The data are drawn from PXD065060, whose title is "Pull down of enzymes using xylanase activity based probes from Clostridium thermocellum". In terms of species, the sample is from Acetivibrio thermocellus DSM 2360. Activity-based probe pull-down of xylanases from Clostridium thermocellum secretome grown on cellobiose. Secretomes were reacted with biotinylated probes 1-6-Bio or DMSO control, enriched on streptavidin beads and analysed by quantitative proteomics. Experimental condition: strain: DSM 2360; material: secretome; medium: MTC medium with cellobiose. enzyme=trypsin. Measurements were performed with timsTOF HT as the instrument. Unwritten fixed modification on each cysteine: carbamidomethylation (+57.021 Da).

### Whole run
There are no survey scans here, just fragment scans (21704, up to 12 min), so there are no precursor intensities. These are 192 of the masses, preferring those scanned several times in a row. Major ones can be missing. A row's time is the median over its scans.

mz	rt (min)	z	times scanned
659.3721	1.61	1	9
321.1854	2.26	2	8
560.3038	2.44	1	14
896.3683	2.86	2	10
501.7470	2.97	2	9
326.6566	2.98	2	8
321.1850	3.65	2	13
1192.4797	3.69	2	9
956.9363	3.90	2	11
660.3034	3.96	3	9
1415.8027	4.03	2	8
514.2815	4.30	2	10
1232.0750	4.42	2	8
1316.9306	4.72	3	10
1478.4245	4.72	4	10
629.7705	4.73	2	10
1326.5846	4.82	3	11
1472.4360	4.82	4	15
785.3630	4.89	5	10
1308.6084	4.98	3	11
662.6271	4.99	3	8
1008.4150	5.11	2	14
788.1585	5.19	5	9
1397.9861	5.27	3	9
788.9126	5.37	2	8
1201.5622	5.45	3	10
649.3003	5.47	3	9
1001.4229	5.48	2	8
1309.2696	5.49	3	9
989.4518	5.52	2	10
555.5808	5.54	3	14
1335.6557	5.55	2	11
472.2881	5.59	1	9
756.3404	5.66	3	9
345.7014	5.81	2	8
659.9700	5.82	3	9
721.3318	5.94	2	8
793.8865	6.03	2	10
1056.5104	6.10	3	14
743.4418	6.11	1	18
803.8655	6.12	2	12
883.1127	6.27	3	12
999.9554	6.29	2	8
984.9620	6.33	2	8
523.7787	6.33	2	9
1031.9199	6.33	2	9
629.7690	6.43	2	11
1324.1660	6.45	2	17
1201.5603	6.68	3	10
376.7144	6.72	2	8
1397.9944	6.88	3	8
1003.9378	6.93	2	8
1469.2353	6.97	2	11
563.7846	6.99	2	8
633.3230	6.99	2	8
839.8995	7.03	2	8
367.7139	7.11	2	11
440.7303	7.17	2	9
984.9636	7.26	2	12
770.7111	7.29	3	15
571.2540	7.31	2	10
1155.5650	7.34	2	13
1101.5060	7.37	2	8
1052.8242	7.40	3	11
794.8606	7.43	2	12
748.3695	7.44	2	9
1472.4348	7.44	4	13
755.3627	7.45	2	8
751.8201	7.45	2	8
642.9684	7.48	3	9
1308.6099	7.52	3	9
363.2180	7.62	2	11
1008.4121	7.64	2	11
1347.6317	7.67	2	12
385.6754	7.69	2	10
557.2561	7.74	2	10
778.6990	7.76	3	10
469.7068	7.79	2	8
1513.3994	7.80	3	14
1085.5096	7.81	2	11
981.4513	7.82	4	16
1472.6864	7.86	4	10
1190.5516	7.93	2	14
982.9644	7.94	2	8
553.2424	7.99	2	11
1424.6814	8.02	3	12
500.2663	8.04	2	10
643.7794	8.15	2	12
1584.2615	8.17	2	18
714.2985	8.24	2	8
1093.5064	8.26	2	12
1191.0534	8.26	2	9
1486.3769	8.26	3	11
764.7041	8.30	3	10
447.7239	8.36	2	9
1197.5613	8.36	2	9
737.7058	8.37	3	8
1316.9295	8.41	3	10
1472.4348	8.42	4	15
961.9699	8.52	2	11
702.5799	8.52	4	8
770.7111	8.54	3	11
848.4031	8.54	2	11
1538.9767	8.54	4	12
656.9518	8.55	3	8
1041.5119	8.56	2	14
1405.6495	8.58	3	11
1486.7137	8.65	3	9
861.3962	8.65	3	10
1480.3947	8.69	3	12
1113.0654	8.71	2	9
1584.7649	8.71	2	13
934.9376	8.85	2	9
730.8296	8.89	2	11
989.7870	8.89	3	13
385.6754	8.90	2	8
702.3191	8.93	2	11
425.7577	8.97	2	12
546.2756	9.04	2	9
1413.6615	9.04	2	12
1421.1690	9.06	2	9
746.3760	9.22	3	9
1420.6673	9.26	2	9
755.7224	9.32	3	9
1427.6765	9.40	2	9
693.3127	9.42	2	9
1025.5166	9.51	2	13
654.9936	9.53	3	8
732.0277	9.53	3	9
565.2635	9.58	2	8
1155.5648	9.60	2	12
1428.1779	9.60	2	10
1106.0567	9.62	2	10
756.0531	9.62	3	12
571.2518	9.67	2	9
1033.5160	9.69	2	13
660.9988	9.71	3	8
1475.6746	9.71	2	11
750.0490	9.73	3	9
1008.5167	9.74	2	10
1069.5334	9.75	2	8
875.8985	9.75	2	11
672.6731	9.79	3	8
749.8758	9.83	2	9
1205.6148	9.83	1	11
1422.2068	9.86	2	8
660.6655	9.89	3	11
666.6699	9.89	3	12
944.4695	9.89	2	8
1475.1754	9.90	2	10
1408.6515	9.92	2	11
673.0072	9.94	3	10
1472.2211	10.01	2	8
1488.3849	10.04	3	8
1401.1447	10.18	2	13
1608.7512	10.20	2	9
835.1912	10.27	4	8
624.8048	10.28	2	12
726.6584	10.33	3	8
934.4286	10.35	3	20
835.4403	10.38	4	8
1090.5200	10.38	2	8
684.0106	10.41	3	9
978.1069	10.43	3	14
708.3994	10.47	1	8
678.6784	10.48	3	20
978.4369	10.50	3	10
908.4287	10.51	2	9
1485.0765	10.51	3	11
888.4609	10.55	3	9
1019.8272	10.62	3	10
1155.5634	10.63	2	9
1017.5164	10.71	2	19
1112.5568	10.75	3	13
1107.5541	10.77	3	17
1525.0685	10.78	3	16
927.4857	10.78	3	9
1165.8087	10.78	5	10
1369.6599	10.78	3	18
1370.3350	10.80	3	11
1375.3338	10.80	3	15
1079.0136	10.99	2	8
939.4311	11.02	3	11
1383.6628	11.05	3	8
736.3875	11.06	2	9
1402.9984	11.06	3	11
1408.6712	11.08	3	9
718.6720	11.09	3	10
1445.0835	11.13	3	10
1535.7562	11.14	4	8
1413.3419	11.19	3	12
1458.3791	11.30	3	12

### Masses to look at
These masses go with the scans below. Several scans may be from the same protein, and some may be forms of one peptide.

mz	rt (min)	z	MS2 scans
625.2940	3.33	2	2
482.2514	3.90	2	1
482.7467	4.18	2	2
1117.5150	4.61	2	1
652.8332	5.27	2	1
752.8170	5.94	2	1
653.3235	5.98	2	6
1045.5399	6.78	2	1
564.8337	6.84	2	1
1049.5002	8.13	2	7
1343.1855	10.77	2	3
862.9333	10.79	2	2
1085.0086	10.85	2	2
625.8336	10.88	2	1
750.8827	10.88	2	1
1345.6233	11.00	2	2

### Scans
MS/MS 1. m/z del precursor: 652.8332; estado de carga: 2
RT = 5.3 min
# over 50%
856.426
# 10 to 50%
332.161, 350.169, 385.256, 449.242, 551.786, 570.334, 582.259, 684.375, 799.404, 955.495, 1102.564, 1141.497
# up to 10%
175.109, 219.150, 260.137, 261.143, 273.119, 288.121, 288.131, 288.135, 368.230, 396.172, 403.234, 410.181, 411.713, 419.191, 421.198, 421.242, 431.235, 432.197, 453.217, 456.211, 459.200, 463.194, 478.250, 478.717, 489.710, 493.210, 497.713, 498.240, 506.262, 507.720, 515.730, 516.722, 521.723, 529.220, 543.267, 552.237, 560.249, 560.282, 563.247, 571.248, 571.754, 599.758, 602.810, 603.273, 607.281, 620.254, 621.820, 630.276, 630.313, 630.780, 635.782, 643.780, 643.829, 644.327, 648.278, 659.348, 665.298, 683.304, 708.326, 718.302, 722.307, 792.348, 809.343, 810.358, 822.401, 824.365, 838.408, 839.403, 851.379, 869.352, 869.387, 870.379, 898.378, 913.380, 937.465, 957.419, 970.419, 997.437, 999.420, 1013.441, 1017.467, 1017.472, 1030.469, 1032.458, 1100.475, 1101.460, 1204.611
Marked peaks: 175.109 a2, 332.161 b3-H2O, 350.169 b3, 368.230 y3-NH3, 385.256 y3, 419.191 internal FVGD, 421.242 a4, 431.235 b4-H2O, 449.242 b4, 478.250 y9++, 506.262 b5, 543.267 y10-NH3++, 551.786 y10++, 570.334 y5, 603.273 b6-H2O, 643.829 precursor-H2O++, 644.327 precursor-NH3++, 684.375 y6, 718.302 b7-NH3, 792.348 b8, 799.404 y7, 838.408 y8-H2O, 839.403 y8-NH3, 856.426 y8, 955.495 y9, 1017.467 b10, 1102.564 y10
Proposed peptide: TTFVGDNGQPLR - very strong, 99%
Protein: Carbohydrate binding family 6 (Cthe_2193, A3DHG6)

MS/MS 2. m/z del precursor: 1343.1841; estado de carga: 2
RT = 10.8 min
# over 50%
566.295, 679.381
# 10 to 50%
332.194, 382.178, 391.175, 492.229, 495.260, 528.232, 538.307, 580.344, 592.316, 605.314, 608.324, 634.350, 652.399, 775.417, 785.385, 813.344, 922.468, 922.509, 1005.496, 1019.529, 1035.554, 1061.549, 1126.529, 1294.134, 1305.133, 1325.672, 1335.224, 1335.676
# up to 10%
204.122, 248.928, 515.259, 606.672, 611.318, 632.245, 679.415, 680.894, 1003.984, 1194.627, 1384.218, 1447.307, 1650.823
Marked peaks: 332.194 internal FIA, 382.178 b3, 391.175 y3, 492.229 y4, 495.260 b4, 566.295 b5, 605.314 y5, 679.381 b6, 775.417 y7, 1003.984 y20++, 1019.529 y9, 1035.554 b10, 1650.823 y16
Proposed peptide: AYFIAIPTSAGTGSEVTPFAVITDEK - strong, 90%
Protein: Aldehyde-alcohol dehydrogenase (Cthe_0423, A3DCI2)

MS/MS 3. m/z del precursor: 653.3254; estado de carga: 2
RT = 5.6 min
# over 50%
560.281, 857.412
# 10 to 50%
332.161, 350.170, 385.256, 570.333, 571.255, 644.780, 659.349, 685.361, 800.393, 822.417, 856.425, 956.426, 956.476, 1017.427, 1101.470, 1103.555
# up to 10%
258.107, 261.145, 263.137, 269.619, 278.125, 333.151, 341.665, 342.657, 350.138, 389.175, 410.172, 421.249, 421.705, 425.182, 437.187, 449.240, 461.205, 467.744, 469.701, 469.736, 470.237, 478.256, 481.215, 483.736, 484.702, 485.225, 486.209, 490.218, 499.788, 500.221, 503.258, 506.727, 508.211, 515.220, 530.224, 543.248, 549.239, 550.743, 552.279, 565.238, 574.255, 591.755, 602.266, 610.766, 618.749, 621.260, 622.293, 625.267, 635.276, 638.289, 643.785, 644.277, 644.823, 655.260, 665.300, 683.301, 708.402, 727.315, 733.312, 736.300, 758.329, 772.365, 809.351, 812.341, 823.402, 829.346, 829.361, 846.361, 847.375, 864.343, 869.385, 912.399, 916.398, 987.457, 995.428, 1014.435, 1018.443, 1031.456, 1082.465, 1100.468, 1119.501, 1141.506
Relative to scan 1, this peptide measures about 0.98 Da heavier. Shared peaks include that scan's b3, b4, y3 and y5. Moved by the same mass: scan 1's b10 to 1018.443, y6 to 685.361, y7 to 800.393, y8 to 857.412, y9 to 956.476.
Marked peaks: 332.161 b3-H2O, 350.170 b3, 385.256 y3, 449.240 b4, 469.736 y9-H2O++, 470.237 y9-NH3++, 552.279 y10++, 570.333 y5, 644.823 precursor-NH3++, 685.361 y6, 800.393 y7, 857.412 y8, 956.476 y9, 1018.443 b10, 1103.555 y10
Proposed peptide: TTFVGDN[Deamidated]GQPLR - very strong, 98%
Protein: Carbohydrate binding family 6 (Cthe_2193, A3DHG6)

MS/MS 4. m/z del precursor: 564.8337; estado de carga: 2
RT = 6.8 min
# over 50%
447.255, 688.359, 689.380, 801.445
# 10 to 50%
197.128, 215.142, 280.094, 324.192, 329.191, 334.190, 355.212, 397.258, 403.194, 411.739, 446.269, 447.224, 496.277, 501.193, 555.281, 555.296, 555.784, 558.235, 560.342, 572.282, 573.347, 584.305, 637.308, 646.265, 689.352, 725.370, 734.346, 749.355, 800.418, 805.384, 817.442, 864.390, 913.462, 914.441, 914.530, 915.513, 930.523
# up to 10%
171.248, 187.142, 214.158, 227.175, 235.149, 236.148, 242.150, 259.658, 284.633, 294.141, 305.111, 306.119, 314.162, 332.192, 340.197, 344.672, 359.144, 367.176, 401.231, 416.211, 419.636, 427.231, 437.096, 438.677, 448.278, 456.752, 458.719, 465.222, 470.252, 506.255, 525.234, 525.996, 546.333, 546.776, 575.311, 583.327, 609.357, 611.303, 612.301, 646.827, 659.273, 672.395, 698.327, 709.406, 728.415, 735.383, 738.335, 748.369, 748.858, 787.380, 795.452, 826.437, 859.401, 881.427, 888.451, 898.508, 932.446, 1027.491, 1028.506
Marked peaks: 187.142 a2, 197.128 b2-H2O, 215.142 b2, 332.192 y3, 401.231 y8++, 573.347 y6, 688.359 y7, 801.445 y8, 914.530 y9
Proposed peptide: TIIIN[Deamidated]GALNAK - strong, 90%
Protein: Aldehyde-alcohol dehydrogenase (Cthe_0423, A3DCI2)

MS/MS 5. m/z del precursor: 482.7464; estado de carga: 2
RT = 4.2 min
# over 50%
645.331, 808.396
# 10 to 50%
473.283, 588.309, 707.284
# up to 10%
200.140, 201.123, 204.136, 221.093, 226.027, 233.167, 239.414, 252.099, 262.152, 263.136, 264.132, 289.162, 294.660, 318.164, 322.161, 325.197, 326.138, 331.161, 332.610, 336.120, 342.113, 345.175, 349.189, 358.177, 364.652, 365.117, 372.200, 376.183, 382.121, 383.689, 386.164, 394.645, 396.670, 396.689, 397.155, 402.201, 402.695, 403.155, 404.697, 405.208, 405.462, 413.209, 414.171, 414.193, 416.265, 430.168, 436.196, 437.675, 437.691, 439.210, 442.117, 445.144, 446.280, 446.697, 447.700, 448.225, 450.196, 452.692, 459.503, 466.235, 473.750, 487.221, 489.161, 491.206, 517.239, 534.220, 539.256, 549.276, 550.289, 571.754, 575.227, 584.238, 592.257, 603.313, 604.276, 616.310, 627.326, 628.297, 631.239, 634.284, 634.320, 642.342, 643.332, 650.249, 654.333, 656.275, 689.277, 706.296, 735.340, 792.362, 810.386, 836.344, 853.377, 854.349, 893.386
Marked peaks: 221.093 internal YG, 294.660 y6++, 336.120 internal YGN[Deamidated], 404.697 y8++, 416.265 y4, 473.283 y5, 588.309 y6, 645.331 y7, 808.396 y8
Proposed peptide: GVYGN[Deamidated]GGLAR - very strong, 99%
Protein: Carbohydrate binding family 6 (Cthe_2193, A3DHG6)

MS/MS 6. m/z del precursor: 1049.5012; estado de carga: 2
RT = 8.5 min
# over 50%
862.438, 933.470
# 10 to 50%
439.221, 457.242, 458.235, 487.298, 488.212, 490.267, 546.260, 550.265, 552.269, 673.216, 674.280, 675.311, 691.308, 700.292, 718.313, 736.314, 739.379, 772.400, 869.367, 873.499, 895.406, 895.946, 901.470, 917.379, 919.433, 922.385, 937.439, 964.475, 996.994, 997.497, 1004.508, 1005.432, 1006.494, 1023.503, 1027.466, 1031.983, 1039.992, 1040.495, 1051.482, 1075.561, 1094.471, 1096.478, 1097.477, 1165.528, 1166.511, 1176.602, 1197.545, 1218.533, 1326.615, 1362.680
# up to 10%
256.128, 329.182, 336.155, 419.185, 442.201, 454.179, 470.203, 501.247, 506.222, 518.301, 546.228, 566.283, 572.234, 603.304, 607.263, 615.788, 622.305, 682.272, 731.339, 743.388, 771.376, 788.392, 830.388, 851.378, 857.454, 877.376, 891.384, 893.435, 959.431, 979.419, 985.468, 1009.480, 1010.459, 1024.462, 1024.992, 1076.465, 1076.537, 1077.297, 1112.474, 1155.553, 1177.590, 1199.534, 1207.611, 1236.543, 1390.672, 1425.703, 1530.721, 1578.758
Marked peaks: 419.185 b4, 487.298 y4, 488.212 b5-H2O, 506.222 b5, 607.263 b6, 718.313 b7-H2O, 736.314 b7, 862.438 y7, 922.385 b8, 933.470 y8, 1004.508 y9, 1005.432 b9-H2O, 1040.495 precursor-H2O++, 1075.561 y10, 1076.465 b10-H2O, 1094.471 b10, 1165.528 b11, 1176.602 y11, 1218.533 b12-H2O, 1236.543 b12, 1362.680 y12
Proposed peptide: GPYTSTEWTAAAPYDQIAR - strong, 95%
Protein: Carbohydrate binding family 6 (Cthe_2193, A3DHG6)

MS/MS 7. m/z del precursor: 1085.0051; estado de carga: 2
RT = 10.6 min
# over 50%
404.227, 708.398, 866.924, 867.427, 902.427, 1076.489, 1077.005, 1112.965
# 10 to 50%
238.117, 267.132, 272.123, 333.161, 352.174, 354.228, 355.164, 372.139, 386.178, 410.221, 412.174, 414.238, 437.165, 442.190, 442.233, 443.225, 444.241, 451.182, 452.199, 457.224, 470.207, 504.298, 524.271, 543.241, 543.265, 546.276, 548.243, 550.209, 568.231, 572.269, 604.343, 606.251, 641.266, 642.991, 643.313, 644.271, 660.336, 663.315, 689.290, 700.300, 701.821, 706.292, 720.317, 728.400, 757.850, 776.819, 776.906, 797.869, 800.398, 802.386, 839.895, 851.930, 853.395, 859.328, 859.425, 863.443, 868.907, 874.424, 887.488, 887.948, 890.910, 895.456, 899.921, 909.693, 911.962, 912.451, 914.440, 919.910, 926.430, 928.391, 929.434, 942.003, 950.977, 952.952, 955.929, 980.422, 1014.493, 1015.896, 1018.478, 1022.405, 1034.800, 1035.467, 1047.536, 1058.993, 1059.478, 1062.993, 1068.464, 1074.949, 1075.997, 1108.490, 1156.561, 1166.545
Marked peaks: no assignments
Proposed peptide: no reliable match

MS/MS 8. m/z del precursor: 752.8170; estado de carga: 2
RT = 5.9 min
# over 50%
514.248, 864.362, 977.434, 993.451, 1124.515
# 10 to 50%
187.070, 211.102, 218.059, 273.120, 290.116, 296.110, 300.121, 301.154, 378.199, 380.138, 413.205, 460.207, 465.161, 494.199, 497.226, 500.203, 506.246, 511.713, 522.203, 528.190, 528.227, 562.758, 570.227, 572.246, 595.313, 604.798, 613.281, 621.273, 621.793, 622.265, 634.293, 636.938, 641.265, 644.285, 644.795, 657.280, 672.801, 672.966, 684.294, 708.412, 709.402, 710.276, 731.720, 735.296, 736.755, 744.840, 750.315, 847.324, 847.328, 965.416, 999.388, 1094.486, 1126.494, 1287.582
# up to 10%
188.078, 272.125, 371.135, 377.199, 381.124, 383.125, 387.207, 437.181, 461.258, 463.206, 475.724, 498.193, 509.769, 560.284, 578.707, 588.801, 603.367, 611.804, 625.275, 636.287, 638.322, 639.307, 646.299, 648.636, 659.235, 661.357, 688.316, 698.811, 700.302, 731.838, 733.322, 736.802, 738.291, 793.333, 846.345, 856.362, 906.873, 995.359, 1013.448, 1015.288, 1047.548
Marked peaks: 218.059 b2, 377.199 y3, 381.124 b3, 506.246 y4, 528.190 b4, 562.758 y9++, 613.281 a5, 621.273 y5, 641.265 b5, 644.285 y10++, 738.291 b6-NH3, 750.315 y6, 846.345 y7-H2O, 847.328 y7-NH3, 864.362 y7, 977.434 y8, 999.388 b8, 1124.515 y9, 1287.582 y10
Proposed peptide: GCYFLNEDETEK - very strong, 99%
Protein: Aldehyde-alcohol dehydrogenase (Cthe_0423, A3DCI2)

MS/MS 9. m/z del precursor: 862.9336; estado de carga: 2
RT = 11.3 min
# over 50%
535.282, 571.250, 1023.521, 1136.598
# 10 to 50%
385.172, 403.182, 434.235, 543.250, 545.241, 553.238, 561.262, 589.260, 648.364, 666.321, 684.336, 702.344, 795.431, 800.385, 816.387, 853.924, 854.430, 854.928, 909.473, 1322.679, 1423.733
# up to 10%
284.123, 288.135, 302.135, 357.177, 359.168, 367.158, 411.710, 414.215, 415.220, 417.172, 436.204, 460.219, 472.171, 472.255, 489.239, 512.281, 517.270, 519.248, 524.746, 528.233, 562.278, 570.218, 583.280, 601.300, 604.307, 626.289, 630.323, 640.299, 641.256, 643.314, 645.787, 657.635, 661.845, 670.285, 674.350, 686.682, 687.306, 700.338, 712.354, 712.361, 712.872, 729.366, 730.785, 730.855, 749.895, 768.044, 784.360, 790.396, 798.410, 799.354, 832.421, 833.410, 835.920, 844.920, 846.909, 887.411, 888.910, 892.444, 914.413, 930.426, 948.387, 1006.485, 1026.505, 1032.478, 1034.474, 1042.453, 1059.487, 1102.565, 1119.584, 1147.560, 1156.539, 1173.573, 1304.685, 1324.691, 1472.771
Marked peaks: 284.123 b3-H2O, 288.135 internal TW, 302.135 b3, 359.168 internal ATW, 385.172 b4-H2O, 403.182 b4, 414.215 internal WIN, 434.235 y4, 460.219 internal TATW, 472.255 internal ATWI, 517.270 y5-H2O, 535.282 y5, 561.262 a5, 571.250 b5-H2O, 589.260 b5, 648.364 y6, 661.845 y11++, 674.350 a6, 684.336 b6-H2O, 702.344 b6, 712.361 y12++, 795.431 y7, 798.410 y14++, 799.354 b7-NH3, 816.387 b7, 853.924 precursor-H2O++, 854.430 precursor-H2O++ isotope, 854.928 precursor-H2O++ 2nd isotope, 892.444 y8-NH3, 909.473 y8, 930.426 b8, 1006.485 y9-NH3, 1023.521 y9, 1059.487 b9-H2O, 1119.584 y10-NH3, 1136.598 y10, 1304.685 y11-H2O, 1322.679 y11, 1423.733 y12
Proposed peptide: ETATWINNFLTGTTR - very strong, 99%
Protein: Carbohydrate binding family 6 (Cthe_2193, A3DHG6)

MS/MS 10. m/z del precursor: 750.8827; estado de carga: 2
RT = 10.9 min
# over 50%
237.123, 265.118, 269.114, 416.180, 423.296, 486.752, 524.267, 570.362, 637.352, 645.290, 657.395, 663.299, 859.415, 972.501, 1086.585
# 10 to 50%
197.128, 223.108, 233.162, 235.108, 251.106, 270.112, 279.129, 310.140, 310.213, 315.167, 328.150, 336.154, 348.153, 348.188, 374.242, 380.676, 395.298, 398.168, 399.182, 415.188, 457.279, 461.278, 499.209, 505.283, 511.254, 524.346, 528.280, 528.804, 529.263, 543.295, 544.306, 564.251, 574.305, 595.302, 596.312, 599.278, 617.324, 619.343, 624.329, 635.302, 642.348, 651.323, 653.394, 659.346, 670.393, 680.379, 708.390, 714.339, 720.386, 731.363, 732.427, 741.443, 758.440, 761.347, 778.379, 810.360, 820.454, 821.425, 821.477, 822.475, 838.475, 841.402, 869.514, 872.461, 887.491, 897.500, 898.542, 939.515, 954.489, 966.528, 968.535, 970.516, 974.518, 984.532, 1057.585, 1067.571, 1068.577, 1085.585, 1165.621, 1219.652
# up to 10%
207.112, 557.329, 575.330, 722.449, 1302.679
Marked peaks: 237.123 a2, 251.106 y2-H2O, 265.118 b2, 269.114 y2, 310.140 internal PET-H2O, 310.213 internal PVL, 328.150 internal PET, 336.154 b3, 374.242 internal LLF, 398.168 y3-H2O, 416.180 y3, 423.296 internal PVLL, 461.278 internal LLFS, 511.254 y4-H2O, 524.267 internal PETPV, 529.263 y4, 570.362 internal PVLLF, 624.329 y5-H2O, 635.302 a6, 637.352 internal PETPVL, 642.348 y5, 645.290 b6-H2O, 657.395 internal PVLLFS, 663.299 b6, 820.454 y7-H2O, 838.475 y7, 841.402 b8-H2O, 859.415 b8, 939.515 y8, 954.489 b9-H2O, 972.501 b9, 1057.585 a10, 1067.571 b10-H2O, 1085.585 b10, 1086.585 b10 isotope, 1165.621 y10
Proposed peptide: TYAPETPVLLFSY - very strong, 99%
Protein: Carbohydrate binding family 6 (Cthe_2193, A3DHG6)

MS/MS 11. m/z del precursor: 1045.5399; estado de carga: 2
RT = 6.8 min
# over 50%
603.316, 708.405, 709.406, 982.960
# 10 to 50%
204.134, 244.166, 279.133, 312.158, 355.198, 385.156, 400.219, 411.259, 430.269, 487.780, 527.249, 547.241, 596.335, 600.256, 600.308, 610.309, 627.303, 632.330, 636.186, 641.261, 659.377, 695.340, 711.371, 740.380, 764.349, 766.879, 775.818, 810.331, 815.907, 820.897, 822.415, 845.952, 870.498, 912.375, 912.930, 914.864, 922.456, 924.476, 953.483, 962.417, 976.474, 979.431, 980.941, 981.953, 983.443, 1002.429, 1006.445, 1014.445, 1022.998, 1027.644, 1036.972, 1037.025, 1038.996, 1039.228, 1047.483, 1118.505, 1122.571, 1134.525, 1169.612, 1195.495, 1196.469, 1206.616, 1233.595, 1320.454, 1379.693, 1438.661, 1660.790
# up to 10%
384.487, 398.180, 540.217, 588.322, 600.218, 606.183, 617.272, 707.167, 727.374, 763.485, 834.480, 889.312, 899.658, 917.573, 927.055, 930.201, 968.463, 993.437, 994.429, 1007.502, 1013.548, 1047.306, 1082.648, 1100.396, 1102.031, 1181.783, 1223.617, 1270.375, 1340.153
Marked peaks: 244.166 y2, 400.219 b4, 430.269 y4, 596.335 b6, 711.371 b7, 845.952 y16++, 870.498 y8, 922.456 b9, 953.483 y18++, 1037.025 precursor-NH3++, 1379.693 y13, 1660.790 b16
Proposed peptide: IANTPVDPNPSNPTELSVPK - strong, 90%
Protein: Peptidyl-prolyl cis-trans isomerase (Cthe_0068, A3DBI0)

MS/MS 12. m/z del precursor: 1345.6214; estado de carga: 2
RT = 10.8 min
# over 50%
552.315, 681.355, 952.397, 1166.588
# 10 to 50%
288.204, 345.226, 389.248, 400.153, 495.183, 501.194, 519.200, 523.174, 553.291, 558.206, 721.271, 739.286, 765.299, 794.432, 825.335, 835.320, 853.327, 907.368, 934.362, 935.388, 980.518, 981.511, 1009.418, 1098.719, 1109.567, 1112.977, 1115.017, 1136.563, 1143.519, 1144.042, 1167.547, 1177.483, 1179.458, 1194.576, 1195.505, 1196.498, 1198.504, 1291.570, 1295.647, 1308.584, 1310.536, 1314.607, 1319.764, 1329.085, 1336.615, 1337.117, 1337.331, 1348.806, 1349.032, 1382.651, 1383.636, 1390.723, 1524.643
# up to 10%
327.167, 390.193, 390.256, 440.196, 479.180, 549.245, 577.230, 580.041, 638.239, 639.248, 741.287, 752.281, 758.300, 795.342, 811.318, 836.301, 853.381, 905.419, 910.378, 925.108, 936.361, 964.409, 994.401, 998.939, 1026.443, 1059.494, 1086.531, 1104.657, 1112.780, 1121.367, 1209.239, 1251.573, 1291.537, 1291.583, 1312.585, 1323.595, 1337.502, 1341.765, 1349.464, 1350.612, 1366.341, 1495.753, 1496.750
Marked peaks: 288.204 y2, 389.248 y3, 501.194 b6-H2O, 519.200 b6, 552.315 y4, 558.206 b7-H2O, 681.355 y5, 721.271 b8-H2O, 739.286 b8, 794.432 y6, 825.335 a9, 835.320 b9-H2O, 836.301 b9-NH3, 853.327 b9, 935.388 b10-NH3, 952.397 b10, 980.518 y7, 1009.418 b11, 1086.531 y18++, 1109.567 y8, 1115.017 y19++, 1166.588 y9, 1177.483 b12-H2O, 1195.505 b12, 1251.573 y22++, 1291.570 b13-NH3, 1295.647 y10, 1308.584 b13, 1336.615 precursor-H2O++, 1337.117 precursor-NH3++, 1382.651 y11, 1495.753 y12, 1496.750 y12 isotope, 1524.643 b15
Proposed peptide: TSDTGGGYNVGWISEGEWLEYTIR - very strong, 99%
Protein: Carbohydrate binding family 6 (Cthe_2193, A3DHG6)

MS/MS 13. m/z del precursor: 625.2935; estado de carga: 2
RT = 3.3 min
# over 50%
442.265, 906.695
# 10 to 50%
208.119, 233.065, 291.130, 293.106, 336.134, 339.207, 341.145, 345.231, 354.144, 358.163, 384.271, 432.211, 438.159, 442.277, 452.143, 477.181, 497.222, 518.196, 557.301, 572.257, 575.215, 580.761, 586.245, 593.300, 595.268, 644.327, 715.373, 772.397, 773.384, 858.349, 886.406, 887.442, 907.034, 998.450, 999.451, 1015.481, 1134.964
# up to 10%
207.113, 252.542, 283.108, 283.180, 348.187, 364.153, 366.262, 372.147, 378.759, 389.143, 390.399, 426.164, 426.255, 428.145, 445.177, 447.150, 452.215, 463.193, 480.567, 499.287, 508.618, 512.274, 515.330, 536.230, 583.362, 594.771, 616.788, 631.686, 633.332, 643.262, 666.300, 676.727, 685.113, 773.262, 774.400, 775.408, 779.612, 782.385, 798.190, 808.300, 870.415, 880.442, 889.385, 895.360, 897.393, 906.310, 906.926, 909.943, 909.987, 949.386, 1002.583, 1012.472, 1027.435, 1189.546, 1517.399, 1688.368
Marked peaks: 207.113 a2, 345.231 y3, 364.153 b3, 442.277 y4, 518.196 b5-NH3, 557.301 y5, 580.761 y11-H2O++, 616.788 precursor-NH3++, 644.327 y6, 715.373 y7, 772.397 y8, 808.300 b8, 998.450 y10-NH3, 999.451 y10-NH3 isotope, 1015.481 y10
Proposed peptide: AYENGASDPVAR - very strong, 99%
Protein: Aldehyde-alcohol dehydrogenase (Cthe_0423, A3DCI2)

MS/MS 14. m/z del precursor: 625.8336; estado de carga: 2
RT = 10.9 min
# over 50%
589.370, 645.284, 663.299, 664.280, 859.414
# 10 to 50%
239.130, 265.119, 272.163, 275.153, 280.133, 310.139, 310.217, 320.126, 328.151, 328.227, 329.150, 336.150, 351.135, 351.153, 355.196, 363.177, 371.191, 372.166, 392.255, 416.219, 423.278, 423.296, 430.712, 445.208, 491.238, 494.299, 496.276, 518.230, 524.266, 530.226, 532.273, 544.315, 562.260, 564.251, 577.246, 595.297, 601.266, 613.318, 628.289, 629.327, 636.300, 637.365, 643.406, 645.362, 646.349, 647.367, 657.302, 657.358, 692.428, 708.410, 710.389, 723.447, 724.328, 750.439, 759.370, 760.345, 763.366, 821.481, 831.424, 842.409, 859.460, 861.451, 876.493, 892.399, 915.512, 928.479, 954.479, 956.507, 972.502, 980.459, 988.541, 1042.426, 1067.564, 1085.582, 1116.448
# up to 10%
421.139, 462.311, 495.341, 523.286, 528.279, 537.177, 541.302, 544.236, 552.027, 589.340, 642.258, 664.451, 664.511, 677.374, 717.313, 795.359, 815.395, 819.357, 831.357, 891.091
Compared with scan 10, this peptide measures about 250.10 Da lighter. Shared peaks include that scan's b2, b3, b6, b8, b9 and b10. Moved by the same mass: scan 10's y5 to 392.255 (y3 here), y10 to 915.512 (y8 here).
Marked peaks: 265.119 b2, 310.139 internal PET-H2O, 328.151 internal PET, 336.150 b3, 392.255 y3, 423.296 internal PVLL, 524.266 internal PETPV, 544.236 b5-H2O, 562.260 b5, 645.284 b6-H2O, 663.299 b6, 760.345 b7, 831.424 a8, 859.414 b8, 915.512 y8, 954.479 b9-H2O, 972.502 b9, 1067.564 b10-H2O, 1085.582 b10
Proposed peptide: TYAPETPVLLF - very strong, 99%
Protein: Carbohydrate binding family 6 (Cthe_2193, A3DHG6)

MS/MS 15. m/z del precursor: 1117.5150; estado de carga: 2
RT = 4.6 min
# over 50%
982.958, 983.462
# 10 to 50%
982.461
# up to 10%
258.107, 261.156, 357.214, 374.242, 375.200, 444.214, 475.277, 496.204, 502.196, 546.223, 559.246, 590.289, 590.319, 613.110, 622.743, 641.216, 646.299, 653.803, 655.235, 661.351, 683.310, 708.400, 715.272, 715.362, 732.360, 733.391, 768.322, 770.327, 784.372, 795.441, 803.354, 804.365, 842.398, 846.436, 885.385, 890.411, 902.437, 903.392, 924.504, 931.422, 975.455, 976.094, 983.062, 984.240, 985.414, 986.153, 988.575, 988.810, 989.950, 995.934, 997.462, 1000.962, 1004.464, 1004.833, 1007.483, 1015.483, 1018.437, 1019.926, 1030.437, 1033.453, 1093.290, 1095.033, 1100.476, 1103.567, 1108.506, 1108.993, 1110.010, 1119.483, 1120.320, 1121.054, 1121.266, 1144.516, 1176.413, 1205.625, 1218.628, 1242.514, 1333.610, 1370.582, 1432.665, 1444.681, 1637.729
Marked peaks: 261.156 y2, 357.214 y3-NH3, 374.242 y3, 590.319 y5, 661.351 y6, 715.362 y7-NH3, 803.354 b8, 846.436 y8, 885.385 b9-NH3, 902.437 b9, 975.455 y9, 1108.506 precursor-H2O++, 1108.993 precursor-NH3++, 1242.514 b12-NH3, 1370.582 b13-H2O
Proposed peptide: QVSTDNSAVNNEENAADTLNK - strong, 90%
Protein: Translation initiation factor IF-2 (infB, A3DE44)

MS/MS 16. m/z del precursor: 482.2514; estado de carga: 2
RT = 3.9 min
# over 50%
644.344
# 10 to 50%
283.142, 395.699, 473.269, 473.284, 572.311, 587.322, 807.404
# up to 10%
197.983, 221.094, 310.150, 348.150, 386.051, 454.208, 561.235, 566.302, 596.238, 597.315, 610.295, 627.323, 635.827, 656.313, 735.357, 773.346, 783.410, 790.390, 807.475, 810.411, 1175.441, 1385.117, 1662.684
Against scan 5, this peptide measures about 0.99 Da lighter. Recurring here: scan 5's y5. Moved by the same mass: scan 5's y6 to 587.322, y7 to 644.344, y8 to 807.404.
Marked peaks: 221.094 internal YG, 395.699 y8-NH3++, 473.284 y5, 587.322 y6, 627.323 y7-NH3, 644.344 y7, 790.390 y8-NH3, 807.404 y8
Proposed peptide: GVYGNGGLAR - strong, 90%
Protein: Carbohydrate binding family 6 (Cthe_2193, A3DHG6)

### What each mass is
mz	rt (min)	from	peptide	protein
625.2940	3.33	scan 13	AYENGASDPVAR	Aldehyde-alcohol dehydrogenase (A3DCI2)
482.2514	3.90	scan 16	GVYGNGGLAR	Carbohydrate binding family 6 (A3DHG6)
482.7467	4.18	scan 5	GVYGN[Deamidated]GGLAR	Carbohydrate binding family 6 (A3DHG6)
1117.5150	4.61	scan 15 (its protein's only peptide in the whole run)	QVSTDNSAVNNEENAADTLNK	infB (rests on one peptide)
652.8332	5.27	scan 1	TTFVGDNGQPLR	Carbohydrate binding family 6 (A3DHG6)
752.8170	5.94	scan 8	GCYFLNEDETEK	Aldehyde-alcohol dehydrogenase (A3DCI2)
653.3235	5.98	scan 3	TTFVGDN[Deamidated]GQPLR	Carbohydrate binding family 6 (A3DHG6)
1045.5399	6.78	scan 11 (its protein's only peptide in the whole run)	IANTPVDPNPSNPTELSVPK	Peptidyl-prolyl cis-trans isomerase (A3DBI0) (rests on one peptide)
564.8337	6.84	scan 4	TIIIN[Deamidated]GALNAK	Aldehyde-alcohol dehydrogenase (A3DCI2)
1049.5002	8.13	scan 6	GPYTSTEWTAAAPYDQIAR	Carbohydrate binding family 6 (A3DHG6)
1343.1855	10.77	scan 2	AYFIAIPTSAGTGSEVTPFAVITDEK	Aldehyde-alcohol dehydrogenase (A3DCI2)
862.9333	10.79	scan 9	ETATWINNFLTGTTR	Carbohydrate binding family 6 (A3DHG6)
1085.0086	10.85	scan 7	unassigned	-
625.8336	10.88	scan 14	TYAPETPVLLF	Carbohydrate binding family 6 (A3DHG6)
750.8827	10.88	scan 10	TYAPETPVLLFSY	Carbohydrate binding family 6 (A3DHG6)
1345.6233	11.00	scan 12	TSDTGGGYNVGWISEGEWLEYTIR	Carbohydrate binding family 6 (A3DHG6)

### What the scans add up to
- Scans 1, 3, 5, 6, 9, 10, 12, 14 and 16: 7 peptides of Carbohydrate binding family 6 (Cthe_2193, A3DHG6). These scans cover residues 50-80, 202-214, 351-375 and 413-436 of its 948 residues.
- Scans 2, 4, 8 and 13: 4 peptides of Aldehyde-alcohol dehydrogenase (Cthe_0423, A3DCI2). These scans cover residues 276-287, 291-301, 597-622 and 696-707 of its 873 residues.